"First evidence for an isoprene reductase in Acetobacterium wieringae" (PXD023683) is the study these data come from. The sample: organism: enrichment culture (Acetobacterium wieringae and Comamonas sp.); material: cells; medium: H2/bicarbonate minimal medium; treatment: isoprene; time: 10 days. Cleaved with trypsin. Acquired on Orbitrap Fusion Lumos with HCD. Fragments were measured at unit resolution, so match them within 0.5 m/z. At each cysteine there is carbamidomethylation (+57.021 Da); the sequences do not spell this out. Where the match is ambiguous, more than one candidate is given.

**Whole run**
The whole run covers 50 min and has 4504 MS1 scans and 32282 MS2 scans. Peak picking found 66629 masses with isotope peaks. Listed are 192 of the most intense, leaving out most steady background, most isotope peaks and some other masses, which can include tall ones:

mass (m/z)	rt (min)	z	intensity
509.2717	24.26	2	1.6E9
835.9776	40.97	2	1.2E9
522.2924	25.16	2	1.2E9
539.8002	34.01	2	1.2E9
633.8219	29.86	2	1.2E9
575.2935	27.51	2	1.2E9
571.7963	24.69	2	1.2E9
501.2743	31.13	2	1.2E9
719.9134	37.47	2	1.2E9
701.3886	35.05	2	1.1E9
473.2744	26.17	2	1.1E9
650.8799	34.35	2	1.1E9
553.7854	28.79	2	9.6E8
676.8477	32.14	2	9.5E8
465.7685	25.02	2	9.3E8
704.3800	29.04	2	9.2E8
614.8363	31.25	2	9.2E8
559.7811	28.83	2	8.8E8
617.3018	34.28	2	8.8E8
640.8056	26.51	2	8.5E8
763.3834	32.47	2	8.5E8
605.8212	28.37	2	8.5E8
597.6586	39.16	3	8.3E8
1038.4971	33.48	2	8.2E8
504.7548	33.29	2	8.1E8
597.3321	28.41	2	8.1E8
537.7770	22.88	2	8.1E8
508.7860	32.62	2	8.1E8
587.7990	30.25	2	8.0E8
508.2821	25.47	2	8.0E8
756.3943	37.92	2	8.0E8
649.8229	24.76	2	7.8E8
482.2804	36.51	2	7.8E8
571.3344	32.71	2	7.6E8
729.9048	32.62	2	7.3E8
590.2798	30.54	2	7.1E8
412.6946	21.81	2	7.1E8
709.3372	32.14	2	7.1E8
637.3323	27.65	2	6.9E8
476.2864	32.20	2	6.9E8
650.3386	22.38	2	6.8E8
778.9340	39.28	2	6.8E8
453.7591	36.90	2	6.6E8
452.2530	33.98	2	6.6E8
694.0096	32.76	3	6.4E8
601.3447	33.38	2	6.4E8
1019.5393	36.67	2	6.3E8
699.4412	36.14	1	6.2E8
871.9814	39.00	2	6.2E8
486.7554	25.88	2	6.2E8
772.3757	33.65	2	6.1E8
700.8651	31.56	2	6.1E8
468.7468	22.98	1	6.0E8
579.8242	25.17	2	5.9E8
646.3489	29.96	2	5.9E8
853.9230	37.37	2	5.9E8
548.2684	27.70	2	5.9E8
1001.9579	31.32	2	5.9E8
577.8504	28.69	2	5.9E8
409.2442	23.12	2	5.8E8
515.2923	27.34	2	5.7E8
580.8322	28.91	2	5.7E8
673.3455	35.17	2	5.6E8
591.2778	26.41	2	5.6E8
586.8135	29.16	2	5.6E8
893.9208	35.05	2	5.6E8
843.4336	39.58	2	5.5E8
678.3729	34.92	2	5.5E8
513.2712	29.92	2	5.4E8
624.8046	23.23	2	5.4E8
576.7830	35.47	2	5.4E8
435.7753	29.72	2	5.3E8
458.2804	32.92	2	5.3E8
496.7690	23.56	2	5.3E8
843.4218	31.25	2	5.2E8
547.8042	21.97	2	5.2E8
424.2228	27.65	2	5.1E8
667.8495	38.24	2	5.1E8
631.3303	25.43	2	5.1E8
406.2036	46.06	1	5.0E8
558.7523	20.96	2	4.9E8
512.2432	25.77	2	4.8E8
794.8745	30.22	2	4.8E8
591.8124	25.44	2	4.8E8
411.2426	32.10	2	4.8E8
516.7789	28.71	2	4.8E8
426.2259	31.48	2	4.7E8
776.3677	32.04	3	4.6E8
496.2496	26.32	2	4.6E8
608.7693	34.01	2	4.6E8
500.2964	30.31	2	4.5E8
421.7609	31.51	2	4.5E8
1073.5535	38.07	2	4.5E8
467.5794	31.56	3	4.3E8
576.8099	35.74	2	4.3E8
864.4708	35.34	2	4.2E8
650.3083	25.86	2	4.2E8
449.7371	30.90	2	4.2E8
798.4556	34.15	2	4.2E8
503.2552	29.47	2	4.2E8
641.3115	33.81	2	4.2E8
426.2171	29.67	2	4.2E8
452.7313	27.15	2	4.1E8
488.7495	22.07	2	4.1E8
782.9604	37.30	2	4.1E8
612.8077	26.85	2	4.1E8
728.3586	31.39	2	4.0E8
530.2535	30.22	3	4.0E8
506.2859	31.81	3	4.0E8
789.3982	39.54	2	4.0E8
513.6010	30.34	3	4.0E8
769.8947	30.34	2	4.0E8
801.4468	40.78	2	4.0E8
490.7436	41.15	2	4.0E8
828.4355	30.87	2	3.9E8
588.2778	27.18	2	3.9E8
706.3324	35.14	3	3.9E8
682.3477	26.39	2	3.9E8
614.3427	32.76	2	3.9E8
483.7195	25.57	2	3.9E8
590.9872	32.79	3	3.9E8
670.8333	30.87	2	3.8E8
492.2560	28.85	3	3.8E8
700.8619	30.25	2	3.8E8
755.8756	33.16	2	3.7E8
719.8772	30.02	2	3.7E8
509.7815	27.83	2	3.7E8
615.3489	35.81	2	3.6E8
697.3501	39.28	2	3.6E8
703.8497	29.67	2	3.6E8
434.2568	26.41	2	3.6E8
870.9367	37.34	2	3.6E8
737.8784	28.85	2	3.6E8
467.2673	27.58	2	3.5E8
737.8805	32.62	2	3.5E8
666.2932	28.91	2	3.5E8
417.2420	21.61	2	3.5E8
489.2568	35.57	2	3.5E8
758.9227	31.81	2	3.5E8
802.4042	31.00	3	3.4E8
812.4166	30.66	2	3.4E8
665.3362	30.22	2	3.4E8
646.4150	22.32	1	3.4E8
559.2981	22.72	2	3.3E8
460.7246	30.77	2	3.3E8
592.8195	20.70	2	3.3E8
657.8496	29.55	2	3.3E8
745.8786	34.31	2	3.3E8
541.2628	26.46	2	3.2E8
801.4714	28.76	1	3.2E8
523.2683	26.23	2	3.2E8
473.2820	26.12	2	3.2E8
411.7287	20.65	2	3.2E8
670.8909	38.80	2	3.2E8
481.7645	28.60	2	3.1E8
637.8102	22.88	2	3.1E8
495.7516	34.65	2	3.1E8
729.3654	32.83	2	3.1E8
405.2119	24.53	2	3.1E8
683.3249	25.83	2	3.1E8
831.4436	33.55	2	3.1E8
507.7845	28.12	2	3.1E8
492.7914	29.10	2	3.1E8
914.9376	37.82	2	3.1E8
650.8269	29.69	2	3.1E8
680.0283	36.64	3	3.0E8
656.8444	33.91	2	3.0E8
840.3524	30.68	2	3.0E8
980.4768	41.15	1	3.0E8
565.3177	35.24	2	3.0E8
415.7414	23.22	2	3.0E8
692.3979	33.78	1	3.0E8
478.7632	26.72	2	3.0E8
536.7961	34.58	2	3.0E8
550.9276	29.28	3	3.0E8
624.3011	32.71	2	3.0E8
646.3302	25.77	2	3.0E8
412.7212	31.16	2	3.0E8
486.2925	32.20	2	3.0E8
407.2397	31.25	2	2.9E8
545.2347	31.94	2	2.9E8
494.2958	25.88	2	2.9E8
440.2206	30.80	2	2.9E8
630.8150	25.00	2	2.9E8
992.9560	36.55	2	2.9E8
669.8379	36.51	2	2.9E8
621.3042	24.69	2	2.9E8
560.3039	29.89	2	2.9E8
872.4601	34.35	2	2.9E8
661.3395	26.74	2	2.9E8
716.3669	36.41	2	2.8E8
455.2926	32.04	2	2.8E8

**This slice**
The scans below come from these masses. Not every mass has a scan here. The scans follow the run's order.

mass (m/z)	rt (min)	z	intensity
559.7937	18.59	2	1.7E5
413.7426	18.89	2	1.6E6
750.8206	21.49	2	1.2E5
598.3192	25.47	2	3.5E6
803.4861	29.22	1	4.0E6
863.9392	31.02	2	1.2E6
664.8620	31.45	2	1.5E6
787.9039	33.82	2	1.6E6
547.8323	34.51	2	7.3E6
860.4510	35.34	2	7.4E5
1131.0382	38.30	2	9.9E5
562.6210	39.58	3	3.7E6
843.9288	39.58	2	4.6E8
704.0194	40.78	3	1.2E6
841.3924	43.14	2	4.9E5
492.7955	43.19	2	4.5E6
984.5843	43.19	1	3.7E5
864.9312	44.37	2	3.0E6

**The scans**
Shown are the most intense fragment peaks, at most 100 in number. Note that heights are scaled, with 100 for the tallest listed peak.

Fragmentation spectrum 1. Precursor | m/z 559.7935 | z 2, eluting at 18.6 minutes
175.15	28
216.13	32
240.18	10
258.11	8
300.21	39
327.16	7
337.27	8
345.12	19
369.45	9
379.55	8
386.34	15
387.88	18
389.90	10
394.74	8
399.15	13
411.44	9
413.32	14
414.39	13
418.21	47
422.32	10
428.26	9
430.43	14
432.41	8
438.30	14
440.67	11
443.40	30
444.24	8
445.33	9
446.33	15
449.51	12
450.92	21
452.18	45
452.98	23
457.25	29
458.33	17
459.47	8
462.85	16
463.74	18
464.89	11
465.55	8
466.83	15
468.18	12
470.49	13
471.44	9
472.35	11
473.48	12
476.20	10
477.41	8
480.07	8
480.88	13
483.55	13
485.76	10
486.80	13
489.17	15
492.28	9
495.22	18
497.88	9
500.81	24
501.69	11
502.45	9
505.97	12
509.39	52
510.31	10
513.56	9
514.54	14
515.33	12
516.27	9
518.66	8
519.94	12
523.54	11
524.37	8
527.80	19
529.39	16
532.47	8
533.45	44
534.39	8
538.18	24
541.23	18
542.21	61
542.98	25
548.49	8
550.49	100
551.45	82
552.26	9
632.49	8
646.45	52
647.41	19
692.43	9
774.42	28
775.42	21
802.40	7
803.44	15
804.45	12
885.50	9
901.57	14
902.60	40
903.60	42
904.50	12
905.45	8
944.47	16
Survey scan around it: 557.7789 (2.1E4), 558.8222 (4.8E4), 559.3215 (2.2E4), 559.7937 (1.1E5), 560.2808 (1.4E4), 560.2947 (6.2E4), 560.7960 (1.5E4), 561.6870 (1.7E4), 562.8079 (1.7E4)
Peak labels: 175.15 -> y1; 418.21 -> y3; 533.45 -> y4; 646.45 -> y5; 774.42 -> y6; 903.60 -> y7; 452.18 -> y7^2; 509.39 -> y8^2; 216.13 -> b2; 345.12 -> b3; 944.47 -> b8; 327.16 -> b3-18; 550.49 -> p-18^2; 534.39 -> y4 M+1; 647.41 -> y5 M+1; 904.50 -> y7 M+1
Putative IDs: {"TNEKLDKDR": "99%"}

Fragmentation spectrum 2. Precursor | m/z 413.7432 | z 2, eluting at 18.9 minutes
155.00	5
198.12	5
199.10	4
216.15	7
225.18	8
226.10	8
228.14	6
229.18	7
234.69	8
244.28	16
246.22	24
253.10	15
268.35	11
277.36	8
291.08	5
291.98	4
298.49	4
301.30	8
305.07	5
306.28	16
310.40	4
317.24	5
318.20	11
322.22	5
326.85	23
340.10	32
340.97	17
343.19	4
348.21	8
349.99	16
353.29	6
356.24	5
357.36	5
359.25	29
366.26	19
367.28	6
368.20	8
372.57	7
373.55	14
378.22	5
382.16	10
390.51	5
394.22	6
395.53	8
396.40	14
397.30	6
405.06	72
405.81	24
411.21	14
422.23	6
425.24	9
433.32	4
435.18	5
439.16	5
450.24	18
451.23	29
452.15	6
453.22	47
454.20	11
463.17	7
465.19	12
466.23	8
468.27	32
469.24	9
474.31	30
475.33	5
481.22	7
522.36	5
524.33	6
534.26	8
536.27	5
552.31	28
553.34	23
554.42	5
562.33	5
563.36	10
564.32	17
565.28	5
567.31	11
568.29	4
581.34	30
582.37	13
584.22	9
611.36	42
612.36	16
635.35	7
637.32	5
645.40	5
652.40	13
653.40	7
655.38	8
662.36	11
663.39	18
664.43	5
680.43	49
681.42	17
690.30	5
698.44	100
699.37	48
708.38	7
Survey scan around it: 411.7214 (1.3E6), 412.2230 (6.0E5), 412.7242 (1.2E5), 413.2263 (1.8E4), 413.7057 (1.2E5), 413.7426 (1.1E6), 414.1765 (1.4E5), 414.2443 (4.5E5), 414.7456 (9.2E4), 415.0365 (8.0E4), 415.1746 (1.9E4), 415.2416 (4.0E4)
Peak labels: 246.22 -> y2; 359.25 -> y3; 474.31 -> y4; 611.36 -> y5; 306.28 -> y5^2; 698.44 -> y6; 216.15 -> b2; 353.29 -> b3; 468.27 -> b4; 581.34 -> b5; 680.43 -> b6; 198.12 -> b2-18; 450.24 -> b4-18; 451.23 -> b4-17; 563.36 -> b5-18; 564.32 -> b5-17; 662.36 -> b6-18; 663.39 -> b6-17; 405.06 -> p-18^2; 452.15 -> b4-17 M+1; 469.24 -> b4 M+1; 475.33 -> y4 M+1; 565.28 -> b5-17 M+1; 582.37 -> b5 M+1; 612.36 -> y5 M+1; 664.43 -> b6-17 M+1; 699.37 -> y6 M+1
Putative IDs: {"KSHDIVK": "90%"}

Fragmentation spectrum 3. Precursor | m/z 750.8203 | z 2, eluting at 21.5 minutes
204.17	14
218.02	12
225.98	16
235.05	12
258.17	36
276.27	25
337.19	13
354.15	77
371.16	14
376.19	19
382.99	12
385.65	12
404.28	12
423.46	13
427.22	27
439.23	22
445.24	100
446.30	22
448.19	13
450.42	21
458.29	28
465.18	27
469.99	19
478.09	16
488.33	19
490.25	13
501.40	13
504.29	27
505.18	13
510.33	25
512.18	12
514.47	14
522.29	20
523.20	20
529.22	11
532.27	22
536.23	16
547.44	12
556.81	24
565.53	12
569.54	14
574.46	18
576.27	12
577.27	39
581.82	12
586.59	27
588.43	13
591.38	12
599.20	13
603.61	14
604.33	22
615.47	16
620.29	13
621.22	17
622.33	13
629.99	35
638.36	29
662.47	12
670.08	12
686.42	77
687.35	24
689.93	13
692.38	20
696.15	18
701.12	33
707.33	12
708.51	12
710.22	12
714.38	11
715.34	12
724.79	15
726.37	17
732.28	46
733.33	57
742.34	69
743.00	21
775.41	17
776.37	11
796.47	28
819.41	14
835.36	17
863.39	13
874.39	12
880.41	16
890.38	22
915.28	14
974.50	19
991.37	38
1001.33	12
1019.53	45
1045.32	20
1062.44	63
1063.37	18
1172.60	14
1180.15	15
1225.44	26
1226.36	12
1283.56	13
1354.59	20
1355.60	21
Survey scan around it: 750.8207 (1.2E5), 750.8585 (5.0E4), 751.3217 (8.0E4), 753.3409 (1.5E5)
Peak labels: 276.27 -> y2; 439.23 -> y3; 510.33 -> y4; 638.36 -> y5; 775.41 -> y6; 890.38 -> y7; 1019.53 -> y8; 574.46 -> y9^2; 225.98 -> b2; 354.15 -> b3; 726.37 -> b6; 863.39 -> b7; 991.37 -> b8; 1062.44 -> b9; 1225.44 -> b10; 1354.59 -> b11; 258.17 -> y2-18; 620.29 -> y5-18; 337.19 -> b3-17; 465.18 -> b4-17; 1063.37 -> b9 M+1; 1226.36 -> b10 M+1
Putative IDs: {"[-17.0265]-QNQQEDHQAYEK": "99%"}

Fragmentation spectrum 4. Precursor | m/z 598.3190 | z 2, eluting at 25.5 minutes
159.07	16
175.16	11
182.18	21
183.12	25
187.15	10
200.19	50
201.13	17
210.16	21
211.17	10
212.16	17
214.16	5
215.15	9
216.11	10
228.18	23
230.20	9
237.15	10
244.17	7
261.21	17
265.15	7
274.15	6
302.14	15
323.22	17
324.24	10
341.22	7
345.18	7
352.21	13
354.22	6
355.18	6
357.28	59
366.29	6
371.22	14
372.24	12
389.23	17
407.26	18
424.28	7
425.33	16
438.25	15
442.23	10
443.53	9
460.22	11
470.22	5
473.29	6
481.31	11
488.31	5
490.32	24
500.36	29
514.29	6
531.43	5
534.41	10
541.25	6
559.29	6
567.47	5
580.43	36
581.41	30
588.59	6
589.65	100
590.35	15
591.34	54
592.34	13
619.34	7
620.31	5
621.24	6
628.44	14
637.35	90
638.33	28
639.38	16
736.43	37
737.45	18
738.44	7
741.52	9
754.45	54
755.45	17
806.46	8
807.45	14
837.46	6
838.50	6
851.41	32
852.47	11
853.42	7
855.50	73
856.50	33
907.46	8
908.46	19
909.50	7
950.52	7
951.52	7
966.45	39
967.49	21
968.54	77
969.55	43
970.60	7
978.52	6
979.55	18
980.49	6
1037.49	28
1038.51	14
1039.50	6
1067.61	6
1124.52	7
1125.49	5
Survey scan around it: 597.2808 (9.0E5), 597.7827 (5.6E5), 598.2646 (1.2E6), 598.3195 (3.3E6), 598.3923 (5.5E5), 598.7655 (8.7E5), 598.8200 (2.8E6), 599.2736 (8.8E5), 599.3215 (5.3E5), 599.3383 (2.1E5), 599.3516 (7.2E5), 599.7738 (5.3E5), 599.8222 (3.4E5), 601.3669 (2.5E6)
Peak labels: 261.21 -> y2; 389.23 -> y3; 490.32 -> y4; 591.34 -> y5; 754.45 -> y6; 855.50 -> y7; 968.54 -> y8; 1067.61 -> y9; 534.41 -> y9^2; 228.18 -> b2; 341.22 -> b3; 442.23 -> b4; 807.45 -> b7; 244.17 -> y2-17; 371.22 -> y3-18; 473.29 -> y4-17; 837.46 -> y7-18; 950.52 -> y8-18; 951.52 -> y8-17; 210.16 -> b2-18; 323.22 -> b3-18; 424.28 -> b4-18; 425.33 -> b4-17; 200.19 -> a2; 589.65 -> p-18^2; 592.34 -> y5 M+1; 755.45 -> y6 M+1; 856.50 -> y7 M+1; 969.55 -> y8 M+1
Putative IDs: {"QVITYTTQNK": "99%"}

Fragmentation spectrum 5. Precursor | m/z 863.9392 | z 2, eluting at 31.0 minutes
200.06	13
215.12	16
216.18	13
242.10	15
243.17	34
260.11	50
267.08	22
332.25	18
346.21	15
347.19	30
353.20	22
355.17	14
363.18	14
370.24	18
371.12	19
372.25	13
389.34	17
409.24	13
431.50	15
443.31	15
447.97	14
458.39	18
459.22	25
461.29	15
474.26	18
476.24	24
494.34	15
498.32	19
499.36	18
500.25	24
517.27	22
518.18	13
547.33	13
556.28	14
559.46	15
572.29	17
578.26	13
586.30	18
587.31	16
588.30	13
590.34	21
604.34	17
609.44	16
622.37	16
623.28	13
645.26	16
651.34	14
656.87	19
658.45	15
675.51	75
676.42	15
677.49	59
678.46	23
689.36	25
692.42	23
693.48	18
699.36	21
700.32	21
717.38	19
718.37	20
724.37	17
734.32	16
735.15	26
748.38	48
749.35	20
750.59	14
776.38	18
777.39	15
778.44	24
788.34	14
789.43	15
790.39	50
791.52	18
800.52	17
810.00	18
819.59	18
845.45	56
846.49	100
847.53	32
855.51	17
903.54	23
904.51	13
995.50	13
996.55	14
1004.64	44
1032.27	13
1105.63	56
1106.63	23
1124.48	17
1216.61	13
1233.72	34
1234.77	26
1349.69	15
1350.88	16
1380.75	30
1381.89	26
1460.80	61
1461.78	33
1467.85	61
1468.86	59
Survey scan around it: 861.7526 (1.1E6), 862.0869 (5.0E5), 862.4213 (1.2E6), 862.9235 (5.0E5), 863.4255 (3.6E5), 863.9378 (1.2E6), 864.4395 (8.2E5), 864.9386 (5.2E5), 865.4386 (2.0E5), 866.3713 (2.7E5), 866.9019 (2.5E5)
Peak labels: 332.25 -> y3; 461.29 -> y4; 590.34 -> y5; 677.49 -> y6; 790.39 -> y7; 903.54 -> y8; 1004.64 -> y9; 1105.63 -> y10; 1233.72 -> y11; 1380.75 -> y12; 1467.85 -> y13; 260.11 -> b2; 347.19 -> b3; 494.34 -> b4; 622.37 -> b5; 242.10 -> b2-18; 243.17 -> b2-17; 476.24 -> b4-18; 604.34 -> b5-18; 443.31 -> y4-18 or y8-18^2; 678.46 -> y6 M+1; 791.52 -> y7 M+1; 904.51 -> y8 M+1; 1106.63 -> y10 M+1; 1234.77 -> y11 M+1; 1381.89 -> y12 M+1; 1468.86 -> y13 M+1
Putative IDs: {"MQSFQTTLISEEGKK": "99%"}

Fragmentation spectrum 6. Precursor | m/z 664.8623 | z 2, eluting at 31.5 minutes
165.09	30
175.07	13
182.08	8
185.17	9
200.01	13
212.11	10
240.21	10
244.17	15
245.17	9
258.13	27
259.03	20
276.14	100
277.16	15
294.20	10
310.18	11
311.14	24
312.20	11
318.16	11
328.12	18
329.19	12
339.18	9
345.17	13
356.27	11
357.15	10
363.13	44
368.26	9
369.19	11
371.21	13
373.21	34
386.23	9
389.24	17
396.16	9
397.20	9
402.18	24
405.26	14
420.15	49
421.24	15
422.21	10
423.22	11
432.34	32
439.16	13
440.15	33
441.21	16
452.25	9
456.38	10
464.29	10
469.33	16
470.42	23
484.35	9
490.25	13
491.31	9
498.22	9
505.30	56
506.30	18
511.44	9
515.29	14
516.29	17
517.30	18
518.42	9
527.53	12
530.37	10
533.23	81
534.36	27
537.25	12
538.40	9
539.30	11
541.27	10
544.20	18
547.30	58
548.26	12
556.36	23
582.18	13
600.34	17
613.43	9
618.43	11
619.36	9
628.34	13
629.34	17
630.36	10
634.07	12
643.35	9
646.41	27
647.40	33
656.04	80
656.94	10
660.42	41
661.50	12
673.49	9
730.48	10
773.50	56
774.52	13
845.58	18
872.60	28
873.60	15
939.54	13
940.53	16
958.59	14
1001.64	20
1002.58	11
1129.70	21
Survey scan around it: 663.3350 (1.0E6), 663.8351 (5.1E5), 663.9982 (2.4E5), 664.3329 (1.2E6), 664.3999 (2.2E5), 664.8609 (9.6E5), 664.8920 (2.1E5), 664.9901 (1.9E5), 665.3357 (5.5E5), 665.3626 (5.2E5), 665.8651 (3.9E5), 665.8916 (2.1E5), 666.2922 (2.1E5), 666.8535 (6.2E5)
Peak labels: 175.07 -> y1; 432.34 -> y4; 547.30 -> y5; 660.42 -> y6; 773.50 -> y7; 872.60 -> y8; 1001.64 -> y9; 1129.70 -> y10; 556.36 -> b5; 244.17 -> y2-18; 530.37 -> y5-17; 182.08 -> b2-18; 310.18 -> b3-18; 311.14 -> b3-17; 440.15 -> b4-17; 539.30 -> b5-17; 656.04 -> p-18^2; 548.26 -> y5 M+1; 661.50 -> y6 M+1; 774.52 -> y7 M+1; 873.60 -> y8 M+1; 1002.58 -> y9 M+1
Putative IDs: {"QAQEVLIN[+0.9840]GLSR": "98%"}

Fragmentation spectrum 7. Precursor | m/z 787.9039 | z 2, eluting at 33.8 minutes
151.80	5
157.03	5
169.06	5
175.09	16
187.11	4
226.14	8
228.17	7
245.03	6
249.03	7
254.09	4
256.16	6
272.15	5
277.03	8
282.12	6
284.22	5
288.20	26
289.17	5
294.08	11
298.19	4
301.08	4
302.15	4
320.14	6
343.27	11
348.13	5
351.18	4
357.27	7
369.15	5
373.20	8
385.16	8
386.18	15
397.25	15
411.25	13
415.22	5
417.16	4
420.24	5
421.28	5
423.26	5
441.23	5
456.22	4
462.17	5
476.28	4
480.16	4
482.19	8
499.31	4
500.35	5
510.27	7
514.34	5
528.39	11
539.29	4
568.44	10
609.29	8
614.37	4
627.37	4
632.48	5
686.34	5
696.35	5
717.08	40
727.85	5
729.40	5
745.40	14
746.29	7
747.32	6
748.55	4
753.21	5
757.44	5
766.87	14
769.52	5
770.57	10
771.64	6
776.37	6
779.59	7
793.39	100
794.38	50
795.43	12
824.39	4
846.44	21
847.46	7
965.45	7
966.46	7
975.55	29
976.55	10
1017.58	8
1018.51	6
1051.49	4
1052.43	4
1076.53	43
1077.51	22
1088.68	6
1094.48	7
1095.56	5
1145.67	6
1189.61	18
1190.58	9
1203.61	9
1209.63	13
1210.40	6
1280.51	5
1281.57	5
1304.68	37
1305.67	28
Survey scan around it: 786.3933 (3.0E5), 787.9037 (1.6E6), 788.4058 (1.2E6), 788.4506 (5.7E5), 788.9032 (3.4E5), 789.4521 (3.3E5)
Peak labels: 175.09 -> y1; 288.20 -> y2; 745.40 -> y6; 373.20 -> y6^2; 846.44 -> y7; 975.55 -> y8; 1076.53 -> y9; 1189.61 -> y10; 1304.68 -> y11; 717.08 -> y12^2; 386.18 -> b3; 729.40 -> b6; 500.35 -> y4-17; 254.09 -> b2-17; 369.15 -> b3-17; 482.19 -> b4-17; 746.29 -> y6 M+1; 847.46 -> y7 M+1; 976.55 -> y8 M+1; 1077.51 -> y9 M+1; 1190.58 -> y10 M+1; 1305.67 -> y11 M+1
Putative IDs: {"[+43.0058]-VKDLTETEVNDLR": "90%"}

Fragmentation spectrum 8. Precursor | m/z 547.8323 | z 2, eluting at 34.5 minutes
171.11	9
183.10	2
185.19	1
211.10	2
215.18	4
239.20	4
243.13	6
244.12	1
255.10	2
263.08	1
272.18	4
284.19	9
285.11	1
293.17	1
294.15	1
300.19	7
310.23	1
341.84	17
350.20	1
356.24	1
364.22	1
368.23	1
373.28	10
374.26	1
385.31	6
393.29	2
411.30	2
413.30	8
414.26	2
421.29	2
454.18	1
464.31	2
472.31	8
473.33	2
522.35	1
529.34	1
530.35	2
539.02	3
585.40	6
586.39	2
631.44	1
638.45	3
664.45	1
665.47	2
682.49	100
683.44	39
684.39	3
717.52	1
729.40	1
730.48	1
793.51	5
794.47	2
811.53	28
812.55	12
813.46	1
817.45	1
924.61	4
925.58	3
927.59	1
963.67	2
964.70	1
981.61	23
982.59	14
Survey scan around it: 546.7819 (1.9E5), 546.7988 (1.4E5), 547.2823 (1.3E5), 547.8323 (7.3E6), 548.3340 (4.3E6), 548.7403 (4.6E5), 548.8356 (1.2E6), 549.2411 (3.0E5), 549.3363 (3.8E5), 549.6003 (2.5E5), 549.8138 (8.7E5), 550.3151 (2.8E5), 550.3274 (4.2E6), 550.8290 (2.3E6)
Peak labels: 272.18 -> y2; 373.28 -> y3; 472.31 -> y4; 585.40 -> y5; 682.49 -> y6; 341.84 -> y6^2; 811.53 -> y7; 924.61 -> y8; 981.61 -> y9; 171.11 -> b2; 284.19 -> b3; 413.30 -> b4; 793.51 -> y7-18; 385.31 -> a4; 539.02 -> p-18^2; 374.26 -> y3 M+1; 414.26 -> b4 M+1; 473.33 -> y4 M+1; 586.39 -> y5 M+1; 683.44 -> y6 M+1; 812.55 -> y7 M+1; 925.58 -> y8 M+1; 982.59 -> y9 M+1
Putative IDs: {"IGIEPLVTPR": "99%"}

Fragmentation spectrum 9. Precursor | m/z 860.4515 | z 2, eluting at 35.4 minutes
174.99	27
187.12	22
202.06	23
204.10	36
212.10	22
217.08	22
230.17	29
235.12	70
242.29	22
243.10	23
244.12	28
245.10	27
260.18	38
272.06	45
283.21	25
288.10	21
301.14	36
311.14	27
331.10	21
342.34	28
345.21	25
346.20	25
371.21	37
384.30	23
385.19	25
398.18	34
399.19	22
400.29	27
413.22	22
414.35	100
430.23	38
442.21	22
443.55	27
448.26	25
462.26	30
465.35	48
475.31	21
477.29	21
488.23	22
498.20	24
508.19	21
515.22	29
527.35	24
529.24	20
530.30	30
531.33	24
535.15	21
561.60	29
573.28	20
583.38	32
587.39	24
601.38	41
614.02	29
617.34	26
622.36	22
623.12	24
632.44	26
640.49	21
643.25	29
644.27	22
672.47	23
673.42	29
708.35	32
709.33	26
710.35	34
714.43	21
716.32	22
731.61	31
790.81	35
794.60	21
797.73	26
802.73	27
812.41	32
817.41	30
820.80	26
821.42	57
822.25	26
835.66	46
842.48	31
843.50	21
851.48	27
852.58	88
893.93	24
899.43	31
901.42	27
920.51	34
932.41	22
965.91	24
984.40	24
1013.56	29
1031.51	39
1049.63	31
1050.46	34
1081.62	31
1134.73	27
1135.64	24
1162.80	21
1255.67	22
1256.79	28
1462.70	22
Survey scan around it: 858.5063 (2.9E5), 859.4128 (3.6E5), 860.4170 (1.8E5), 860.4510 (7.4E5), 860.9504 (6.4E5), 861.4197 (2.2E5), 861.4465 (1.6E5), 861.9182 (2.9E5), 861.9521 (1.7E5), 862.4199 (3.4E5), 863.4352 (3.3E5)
Peak labels: 204.10 -> y2; 465.35 -> y4; 708.35 -> y7; 821.42 -> y8; 920.51 -> y9; 1049.63 -> y10; 1462.70 -> y14; 430.23 -> b4; 899.43 -> b8; 1255.67 -> b12; 187.12 -> y2-17; 448.26 -> y4-17; 413.22 -> b4-17; 230.17 -> a2; 530.30 -> a5; 643.25 -> a6; 851.48 -> p-18^2; 822.25 -> y8 M+1
Putative IDs: {"KEGDQIEVLSGVFNGK": "85%", "something else": "15%"}

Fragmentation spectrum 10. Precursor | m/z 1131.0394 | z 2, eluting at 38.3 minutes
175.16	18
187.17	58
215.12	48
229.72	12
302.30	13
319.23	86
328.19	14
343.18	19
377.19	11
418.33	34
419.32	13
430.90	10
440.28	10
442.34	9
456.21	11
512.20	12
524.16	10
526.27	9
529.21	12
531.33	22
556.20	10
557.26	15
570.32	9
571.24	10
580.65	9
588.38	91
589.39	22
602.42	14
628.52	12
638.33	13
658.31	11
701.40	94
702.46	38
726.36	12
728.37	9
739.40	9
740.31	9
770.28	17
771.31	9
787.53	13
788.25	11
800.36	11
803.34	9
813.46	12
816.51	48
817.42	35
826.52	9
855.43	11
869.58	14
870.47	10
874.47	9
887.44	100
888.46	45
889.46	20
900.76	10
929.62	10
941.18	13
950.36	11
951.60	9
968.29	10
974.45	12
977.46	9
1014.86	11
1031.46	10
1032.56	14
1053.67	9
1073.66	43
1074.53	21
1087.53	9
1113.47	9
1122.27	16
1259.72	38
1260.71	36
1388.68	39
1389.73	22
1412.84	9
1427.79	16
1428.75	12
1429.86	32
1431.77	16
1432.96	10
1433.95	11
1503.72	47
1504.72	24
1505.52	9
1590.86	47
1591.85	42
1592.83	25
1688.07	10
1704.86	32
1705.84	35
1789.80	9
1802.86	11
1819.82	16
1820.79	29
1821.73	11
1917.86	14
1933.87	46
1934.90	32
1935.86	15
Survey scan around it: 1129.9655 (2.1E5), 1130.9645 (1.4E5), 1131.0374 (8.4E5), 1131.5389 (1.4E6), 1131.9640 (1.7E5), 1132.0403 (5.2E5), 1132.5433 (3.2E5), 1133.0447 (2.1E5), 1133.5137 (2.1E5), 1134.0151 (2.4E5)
Peak labels: 175.16 -> y1; 319.23 -> y3; 418.33 -> y4; 531.33 -> y5; 588.38 -> y6; 701.40 -> y7; 816.51 -> y8; 887.44 -> y9; 1073.66 -> y10; 1259.72 -> y12; 1388.68 -> y13; 1503.72 -> y14; 1590.86 -> y15; 1704.86 -> y16; 1819.82 -> y17; 1933.87 -> y18; 215.12 -> b2; 328.19 -> b3; 442.34 -> b4; 557.26 -> b5; 1802.86 -> y17-17; 855.43 -> b8-18; 1113.47 -> b10-18; 187.17 -> a2; 974.45 -> a9; 1122.27 -> p-18^2; 419.32 -> y4 M+1; 589.39 -> y6 M+1; 702.46 -> y7 M+1; 888.46 -> y9 M+1; 1074.53 -> y10 M+1; 1260.71 -> y12 M+1; 1389.73 -> y13 M+1; 1504.72 -> y14 M+1; 1591.85 -> y15 M+1; 1705.84 -> y16 M+1; 1934.90 -> y18 M+1
Putative IDs: {"TIINDNSDEEGWADLGLVGSR": "99%"}

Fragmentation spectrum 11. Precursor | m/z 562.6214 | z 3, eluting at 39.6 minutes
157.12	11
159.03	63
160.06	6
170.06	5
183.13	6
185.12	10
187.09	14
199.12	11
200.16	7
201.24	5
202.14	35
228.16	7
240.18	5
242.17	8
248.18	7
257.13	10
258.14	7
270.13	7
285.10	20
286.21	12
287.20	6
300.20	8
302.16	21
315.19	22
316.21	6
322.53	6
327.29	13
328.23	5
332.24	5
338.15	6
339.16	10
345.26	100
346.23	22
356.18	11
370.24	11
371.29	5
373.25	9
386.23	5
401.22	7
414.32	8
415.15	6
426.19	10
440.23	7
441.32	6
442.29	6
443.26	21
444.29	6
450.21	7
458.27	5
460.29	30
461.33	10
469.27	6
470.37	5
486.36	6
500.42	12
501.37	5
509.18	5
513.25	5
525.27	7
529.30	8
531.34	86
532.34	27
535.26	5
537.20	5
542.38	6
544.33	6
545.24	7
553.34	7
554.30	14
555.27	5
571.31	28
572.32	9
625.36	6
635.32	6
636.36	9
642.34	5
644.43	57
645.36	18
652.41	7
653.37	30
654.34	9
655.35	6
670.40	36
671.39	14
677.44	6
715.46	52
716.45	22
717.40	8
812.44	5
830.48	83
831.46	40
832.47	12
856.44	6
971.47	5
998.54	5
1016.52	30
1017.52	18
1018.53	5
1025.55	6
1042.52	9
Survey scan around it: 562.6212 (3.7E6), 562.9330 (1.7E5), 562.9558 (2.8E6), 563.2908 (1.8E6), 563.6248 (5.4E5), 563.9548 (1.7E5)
Peak labels: 248.18 -> y2; 345.26 -> y3; 460.29 -> y4; 531.34 -> y5; 644.43 -> y6; 715.46 -> y7; 830.48 -> y8; 1016.52 -> y9; 202.14 -> b2; 315.19 -> b3; 443.26 -> b4; 571.31 -> b5; 670.40 -> b6; 856.44 -> b7; 971.47 -> b8; 1042.52 -> b9; 327.29 -> y3-18; 185.12 -> b2-17; 426.19 -> b4-17; 553.34 -> b5-18; 554.30 -> b5-17; 652.41 -> b6-18; 653.37 -> b6-17; 159.03 -> Imm-W; 444.29 -> b4 M+1; 461.33 -> y4 M+1; 532.34 -> y5 M+1; 555.27 -> b5-17 M+1; 572.32 -> b5 M+1; 645.36 -> y6 M+1; 654.34 -> b6-17 M+1; 716.45 -> y7 M+1; 831.46 -> y8 M+1; 1017.52 -> y9 M+1
Putative IDs: {"SNIQQVWDAIADPTK": "99%"}

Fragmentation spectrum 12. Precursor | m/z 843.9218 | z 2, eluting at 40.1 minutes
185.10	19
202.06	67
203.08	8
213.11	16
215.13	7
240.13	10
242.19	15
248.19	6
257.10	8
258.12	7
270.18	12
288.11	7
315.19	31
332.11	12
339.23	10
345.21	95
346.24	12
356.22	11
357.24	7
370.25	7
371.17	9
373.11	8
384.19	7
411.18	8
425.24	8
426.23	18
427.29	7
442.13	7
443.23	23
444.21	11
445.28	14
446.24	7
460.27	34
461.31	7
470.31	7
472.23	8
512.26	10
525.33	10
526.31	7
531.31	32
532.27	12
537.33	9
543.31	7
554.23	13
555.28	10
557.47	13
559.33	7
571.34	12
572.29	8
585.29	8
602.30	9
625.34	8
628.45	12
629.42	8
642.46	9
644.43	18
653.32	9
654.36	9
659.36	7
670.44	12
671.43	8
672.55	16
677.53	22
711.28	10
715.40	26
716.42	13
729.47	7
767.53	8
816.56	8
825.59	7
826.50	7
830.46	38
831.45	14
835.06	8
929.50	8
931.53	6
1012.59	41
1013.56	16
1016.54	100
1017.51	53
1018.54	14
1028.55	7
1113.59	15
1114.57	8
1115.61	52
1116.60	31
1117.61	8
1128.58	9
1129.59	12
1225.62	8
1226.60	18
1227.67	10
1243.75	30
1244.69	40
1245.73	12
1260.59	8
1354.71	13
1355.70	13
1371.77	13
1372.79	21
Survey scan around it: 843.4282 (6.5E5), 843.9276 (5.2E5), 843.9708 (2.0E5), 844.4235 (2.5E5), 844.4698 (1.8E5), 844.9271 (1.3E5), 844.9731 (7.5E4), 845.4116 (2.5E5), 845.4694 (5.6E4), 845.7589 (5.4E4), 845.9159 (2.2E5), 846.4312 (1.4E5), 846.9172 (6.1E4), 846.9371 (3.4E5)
Compared with scan 11, the neutral mass is about 0.99 Da heavier. The peaks in common include scan 11's y2, y3, y4, y5, y6, y7, y8 and y9.
Peak labels: 248.19 -> y2; 345.21 -> y3; 460.27 -> y4; 531.31 -> y5; 644.43 -> y6; 715.40 -> y7; 830.46 -> y8; 1016.54 -> y9; 1115.61 -> y10; 1243.75 -> y11; 1372.79 -> y12; 202.06 -> b2; 315.19 -> b3; 444.21 -> b4; 572.29 -> b5; 443.23 -> y4-17; 1225.62 -> y11-18; 1226.60 -> y11-17; 1354.71 -> y12-18; 1355.70 -> y12-17; 185.10 -> b2-17; 426.23 -> b4-18; 554.23 -> b5-18; 653.32 -> b6-18; 1128.58 -> a10; 835.06 -> p-18^2; 461.31 -> y4 M+1; 532.27 -> y5 M+1; 716.42 -> y7 M+1; 831.45 -> y8 M+1; 1017.51 -> y9 M+1; 1116.60 -> y10 M+1
Putative IDs: {"SNIQ[+0.9840]QVWDAIADPTK": "70%", "SNIQQ[+0.9840]VWDAIADPTK": "25%"}
The site of the modification is ambiguous.

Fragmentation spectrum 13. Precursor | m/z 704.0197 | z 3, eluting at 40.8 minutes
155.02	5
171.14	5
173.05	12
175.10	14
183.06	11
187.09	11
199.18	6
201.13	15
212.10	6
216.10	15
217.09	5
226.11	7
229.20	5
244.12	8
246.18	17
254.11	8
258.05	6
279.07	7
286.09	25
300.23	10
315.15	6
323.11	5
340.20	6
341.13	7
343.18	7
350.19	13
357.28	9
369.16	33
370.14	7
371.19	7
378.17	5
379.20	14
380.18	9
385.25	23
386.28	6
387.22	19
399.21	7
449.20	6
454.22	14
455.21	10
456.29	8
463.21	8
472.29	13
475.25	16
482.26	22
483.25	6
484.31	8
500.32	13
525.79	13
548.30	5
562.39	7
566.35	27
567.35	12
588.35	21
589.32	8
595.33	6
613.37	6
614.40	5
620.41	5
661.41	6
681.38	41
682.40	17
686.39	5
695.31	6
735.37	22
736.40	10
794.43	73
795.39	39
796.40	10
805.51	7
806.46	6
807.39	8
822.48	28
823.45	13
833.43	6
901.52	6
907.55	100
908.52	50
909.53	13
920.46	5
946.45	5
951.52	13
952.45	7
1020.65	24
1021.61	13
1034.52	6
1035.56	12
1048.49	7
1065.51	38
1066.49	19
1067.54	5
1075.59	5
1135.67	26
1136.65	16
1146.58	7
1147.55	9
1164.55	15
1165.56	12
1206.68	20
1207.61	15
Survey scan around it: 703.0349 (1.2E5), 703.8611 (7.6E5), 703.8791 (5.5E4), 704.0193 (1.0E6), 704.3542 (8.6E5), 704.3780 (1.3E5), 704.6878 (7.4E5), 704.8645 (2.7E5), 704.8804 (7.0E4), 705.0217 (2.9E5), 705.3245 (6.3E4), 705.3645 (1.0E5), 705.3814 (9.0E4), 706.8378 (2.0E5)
Peak labels: 175.10 -> y1; 246.18 -> y2; 475.25 -> y4; 588.35 -> y5; 735.37 -> y6; 822.48 -> y7; 951.52 -> y8; 1065.51 -> y9; 1164.55 -> y10; 187.09 -> b2; 286.09 -> b3; 385.25 -> b4; 484.31 -> b5; 833.43 -> b8; 946.45 -> b9; 229.20 -> y2-17; 343.18 -> y3-18; 1048.49 -> y9-17; 1146.58 -> y10-18; 1147.55 -> y10-17; 357.28 -> a4; 386.28 -> b4 M+1; 589.32 -> y5 M+1; 736.40 -> y6 M+1; 823.45 -> y7 M+1; 952.45 -> y8 M+1; 1066.49 -> y9 M+1; 1165.56 -> y10 M+1
Putative IDs: {"ADVVVYDALVNESFLNDAR": "99%"}

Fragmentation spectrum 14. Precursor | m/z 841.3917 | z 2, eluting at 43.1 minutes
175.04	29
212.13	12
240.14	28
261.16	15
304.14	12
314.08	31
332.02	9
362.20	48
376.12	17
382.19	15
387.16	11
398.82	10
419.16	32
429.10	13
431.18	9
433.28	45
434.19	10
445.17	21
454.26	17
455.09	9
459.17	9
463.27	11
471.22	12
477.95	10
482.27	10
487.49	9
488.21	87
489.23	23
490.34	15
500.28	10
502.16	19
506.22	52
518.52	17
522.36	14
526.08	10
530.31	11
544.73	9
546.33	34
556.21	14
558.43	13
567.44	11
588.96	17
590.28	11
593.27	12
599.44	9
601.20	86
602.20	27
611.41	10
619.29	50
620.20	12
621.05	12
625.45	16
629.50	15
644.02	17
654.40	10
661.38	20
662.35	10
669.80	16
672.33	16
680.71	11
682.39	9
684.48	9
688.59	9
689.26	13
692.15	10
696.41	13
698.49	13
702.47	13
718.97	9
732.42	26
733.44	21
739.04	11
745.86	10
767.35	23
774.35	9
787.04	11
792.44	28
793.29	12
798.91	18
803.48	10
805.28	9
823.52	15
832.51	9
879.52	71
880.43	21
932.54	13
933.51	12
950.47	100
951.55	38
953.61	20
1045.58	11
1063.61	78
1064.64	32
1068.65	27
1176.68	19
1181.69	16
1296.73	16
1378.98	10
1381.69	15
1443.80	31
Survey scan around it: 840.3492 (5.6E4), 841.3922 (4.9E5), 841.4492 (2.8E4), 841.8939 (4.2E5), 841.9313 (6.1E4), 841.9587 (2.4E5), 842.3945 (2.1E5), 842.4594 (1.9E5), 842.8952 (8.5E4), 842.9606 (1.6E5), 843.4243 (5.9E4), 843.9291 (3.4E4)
Peak labels: 261.16 -> y2; 362.20 -> y3; 433.28 -> y4; 546.33 -> y5; 661.38 -> y6; 792.44 -> y7; 879.52 -> y8; 950.47 -> y9; 1063.61 -> y10; 1176.68 -> y11; 588.96 -> y11^2; 175.04 -> b1; 304.14 -> b2; 419.16 -> b3; 506.22 -> b4; 619.29 -> b5; 732.42 -> b6; 803.48 -> b7; 1045.58 -> y10-18; 488.21 -> b4-18; 601.20 -> b5-18; 832.51 -> p-18^2; 434.19 -> y4 M+1; 489.23 -> b4-18 M+1; 602.20 -> b5-18 M+1; 620.20 -> b5 M+1; 662.35 -> y6 M+1; 793.29 -> y7 M+1; 880.43 -> y8 M+1; 951.55 -> y9 M+1; 1064.64 -> y10 M+1
Putative IDs: {"[+43.0058]-MEDSLLASMDIATNK": "90%"}

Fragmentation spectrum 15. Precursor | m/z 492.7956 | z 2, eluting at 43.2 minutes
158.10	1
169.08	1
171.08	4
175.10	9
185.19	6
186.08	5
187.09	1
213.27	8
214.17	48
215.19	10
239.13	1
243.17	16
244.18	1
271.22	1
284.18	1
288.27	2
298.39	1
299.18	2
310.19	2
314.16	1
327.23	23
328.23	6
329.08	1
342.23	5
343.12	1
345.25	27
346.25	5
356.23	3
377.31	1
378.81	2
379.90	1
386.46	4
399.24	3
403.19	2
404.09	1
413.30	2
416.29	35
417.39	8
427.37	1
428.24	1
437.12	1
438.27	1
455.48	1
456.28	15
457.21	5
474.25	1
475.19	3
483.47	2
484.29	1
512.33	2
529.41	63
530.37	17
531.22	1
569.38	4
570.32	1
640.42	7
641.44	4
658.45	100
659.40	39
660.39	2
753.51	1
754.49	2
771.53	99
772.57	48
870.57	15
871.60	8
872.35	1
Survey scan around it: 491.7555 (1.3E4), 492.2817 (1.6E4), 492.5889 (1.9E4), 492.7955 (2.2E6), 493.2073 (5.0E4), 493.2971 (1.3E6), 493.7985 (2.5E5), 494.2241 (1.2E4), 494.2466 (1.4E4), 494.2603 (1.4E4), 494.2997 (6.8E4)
Peak labels: 175.10 -> y1; 345.25 -> y3; 416.29 -> y4; 529.41 -> y5; 213.27 -> b2; 456.28 -> b5; 327.23 -> y3-18; 185.19 -> a2; 417.39 -> y4 M+1; 457.21 -> b5 M+1; 530.37 -> y5 M+1
Putative IDs: {"LVDAGIAAVR": "98%"}

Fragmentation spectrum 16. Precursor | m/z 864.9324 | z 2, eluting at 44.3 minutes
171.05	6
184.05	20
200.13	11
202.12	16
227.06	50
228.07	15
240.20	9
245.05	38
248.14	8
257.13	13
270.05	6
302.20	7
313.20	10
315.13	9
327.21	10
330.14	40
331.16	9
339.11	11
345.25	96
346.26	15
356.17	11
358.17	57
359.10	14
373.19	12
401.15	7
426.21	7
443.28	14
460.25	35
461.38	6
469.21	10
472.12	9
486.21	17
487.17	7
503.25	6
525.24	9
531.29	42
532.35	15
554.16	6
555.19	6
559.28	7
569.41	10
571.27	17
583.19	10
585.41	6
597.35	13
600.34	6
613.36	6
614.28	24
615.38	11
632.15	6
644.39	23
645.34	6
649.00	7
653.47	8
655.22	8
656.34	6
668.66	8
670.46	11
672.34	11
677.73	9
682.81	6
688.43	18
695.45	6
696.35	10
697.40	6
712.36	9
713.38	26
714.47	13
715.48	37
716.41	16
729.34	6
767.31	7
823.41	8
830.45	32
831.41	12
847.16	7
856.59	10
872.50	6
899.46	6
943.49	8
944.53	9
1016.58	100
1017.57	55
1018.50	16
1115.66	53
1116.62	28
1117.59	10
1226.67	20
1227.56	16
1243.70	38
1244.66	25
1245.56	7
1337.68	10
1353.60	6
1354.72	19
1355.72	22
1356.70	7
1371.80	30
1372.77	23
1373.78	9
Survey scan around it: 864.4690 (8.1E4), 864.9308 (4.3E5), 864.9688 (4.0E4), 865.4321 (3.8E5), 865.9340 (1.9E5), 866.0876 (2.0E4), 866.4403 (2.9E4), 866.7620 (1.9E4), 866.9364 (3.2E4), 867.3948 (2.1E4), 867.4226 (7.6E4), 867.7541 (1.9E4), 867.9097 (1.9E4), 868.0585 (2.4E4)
Compared with scan 11, the neutral mass is about 43.01 Da heavier. Shared peaks include that scan's y2, y3, y4, y5, y6, y7, y8 and y9. Shifted by that mass: that scan's b2 to 245.05, b3 to 358.17, b4 to 486.21, b5 to 614.28, b6 to 713.38.
Peak labels: 248.14 -> y2; 345.25 -> y3; 460.25 -> y4; 531.29 -> y5; 644.39 -> y6; 715.48 -> y7; 830.45 -> y8; 1016.58 -> y9; 1115.66 -> y10; 1243.70 -> y11; 1371.80 -> y12; 245.05 -> b2; 358.17 -> b3; 486.21 -> b4; 614.28 -> b5; 713.38 -> b6; 899.46 -> b7; 327.21 -> y3-18; 443.28 -> y4-17; 1226.67 -> y11-17; 613.36 -> y11-18^2; 1354.72 -> y12-17; 227.06 -> b2-18; 469.21 -> b4-17; 597.35 -> b5-17; 695.45 -> b6-18; 696.35 -> b6-17; 330.14 -> a3; 359.10 -> b3 M+1; 461.38 -> y4 M+1; 487.17 -> b4 M+1; 532.35 -> y5 M+1; 615.38 -> b5 M+1; 645.34 -> y6 M+1; 714.47 -> b6 M+1; 716.41 -> y7 M+1; 831.41 -> y8 M+1; 1017.57 -> y9 M+1; 1116.62 -> y10 M+1; 1227.56 -> y11-17 M+1; 1244.66 -> y11 M+1; 1372.77 -> y12 M+1
Putative IDs: {"[+43.0058]-SNIQQVWDAIADPTK": "80%", "something else": "20%"}

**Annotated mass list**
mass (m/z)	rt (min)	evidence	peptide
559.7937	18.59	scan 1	TNEKLDKDR
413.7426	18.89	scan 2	KSHDIVK
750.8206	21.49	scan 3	[-17.0265]-QNQQEDHQAYEK
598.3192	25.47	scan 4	QVITYTTQNK
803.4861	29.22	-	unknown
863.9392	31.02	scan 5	MQSFQTTLISEEGKK
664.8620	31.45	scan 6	QAQEVLIN[+0.9840]GLSR
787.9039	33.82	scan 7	[+43.0058]-VKDLTETEVNDLR
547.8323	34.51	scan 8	IGIEPLVTPR
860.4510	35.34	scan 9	KEGDQIEVLSGVFNGK
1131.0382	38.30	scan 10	TIINDNSDEEGWADLGLVGSR
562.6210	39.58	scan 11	SNIQQVWDAIADPTK
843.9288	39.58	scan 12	SNIQ[+0.9840]QVWDAIADPTK (site uncertain)
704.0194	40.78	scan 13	ADVVVYDALVNESFLNDAR
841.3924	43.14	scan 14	[+43.0058]-MEDSLLASMDIATNK
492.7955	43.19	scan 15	LVDAGIAAVR
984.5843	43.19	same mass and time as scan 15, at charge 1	LVDAGIAAVR
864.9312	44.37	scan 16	[+43.0058]-SNIQQVWDAIADPTK (uncertain)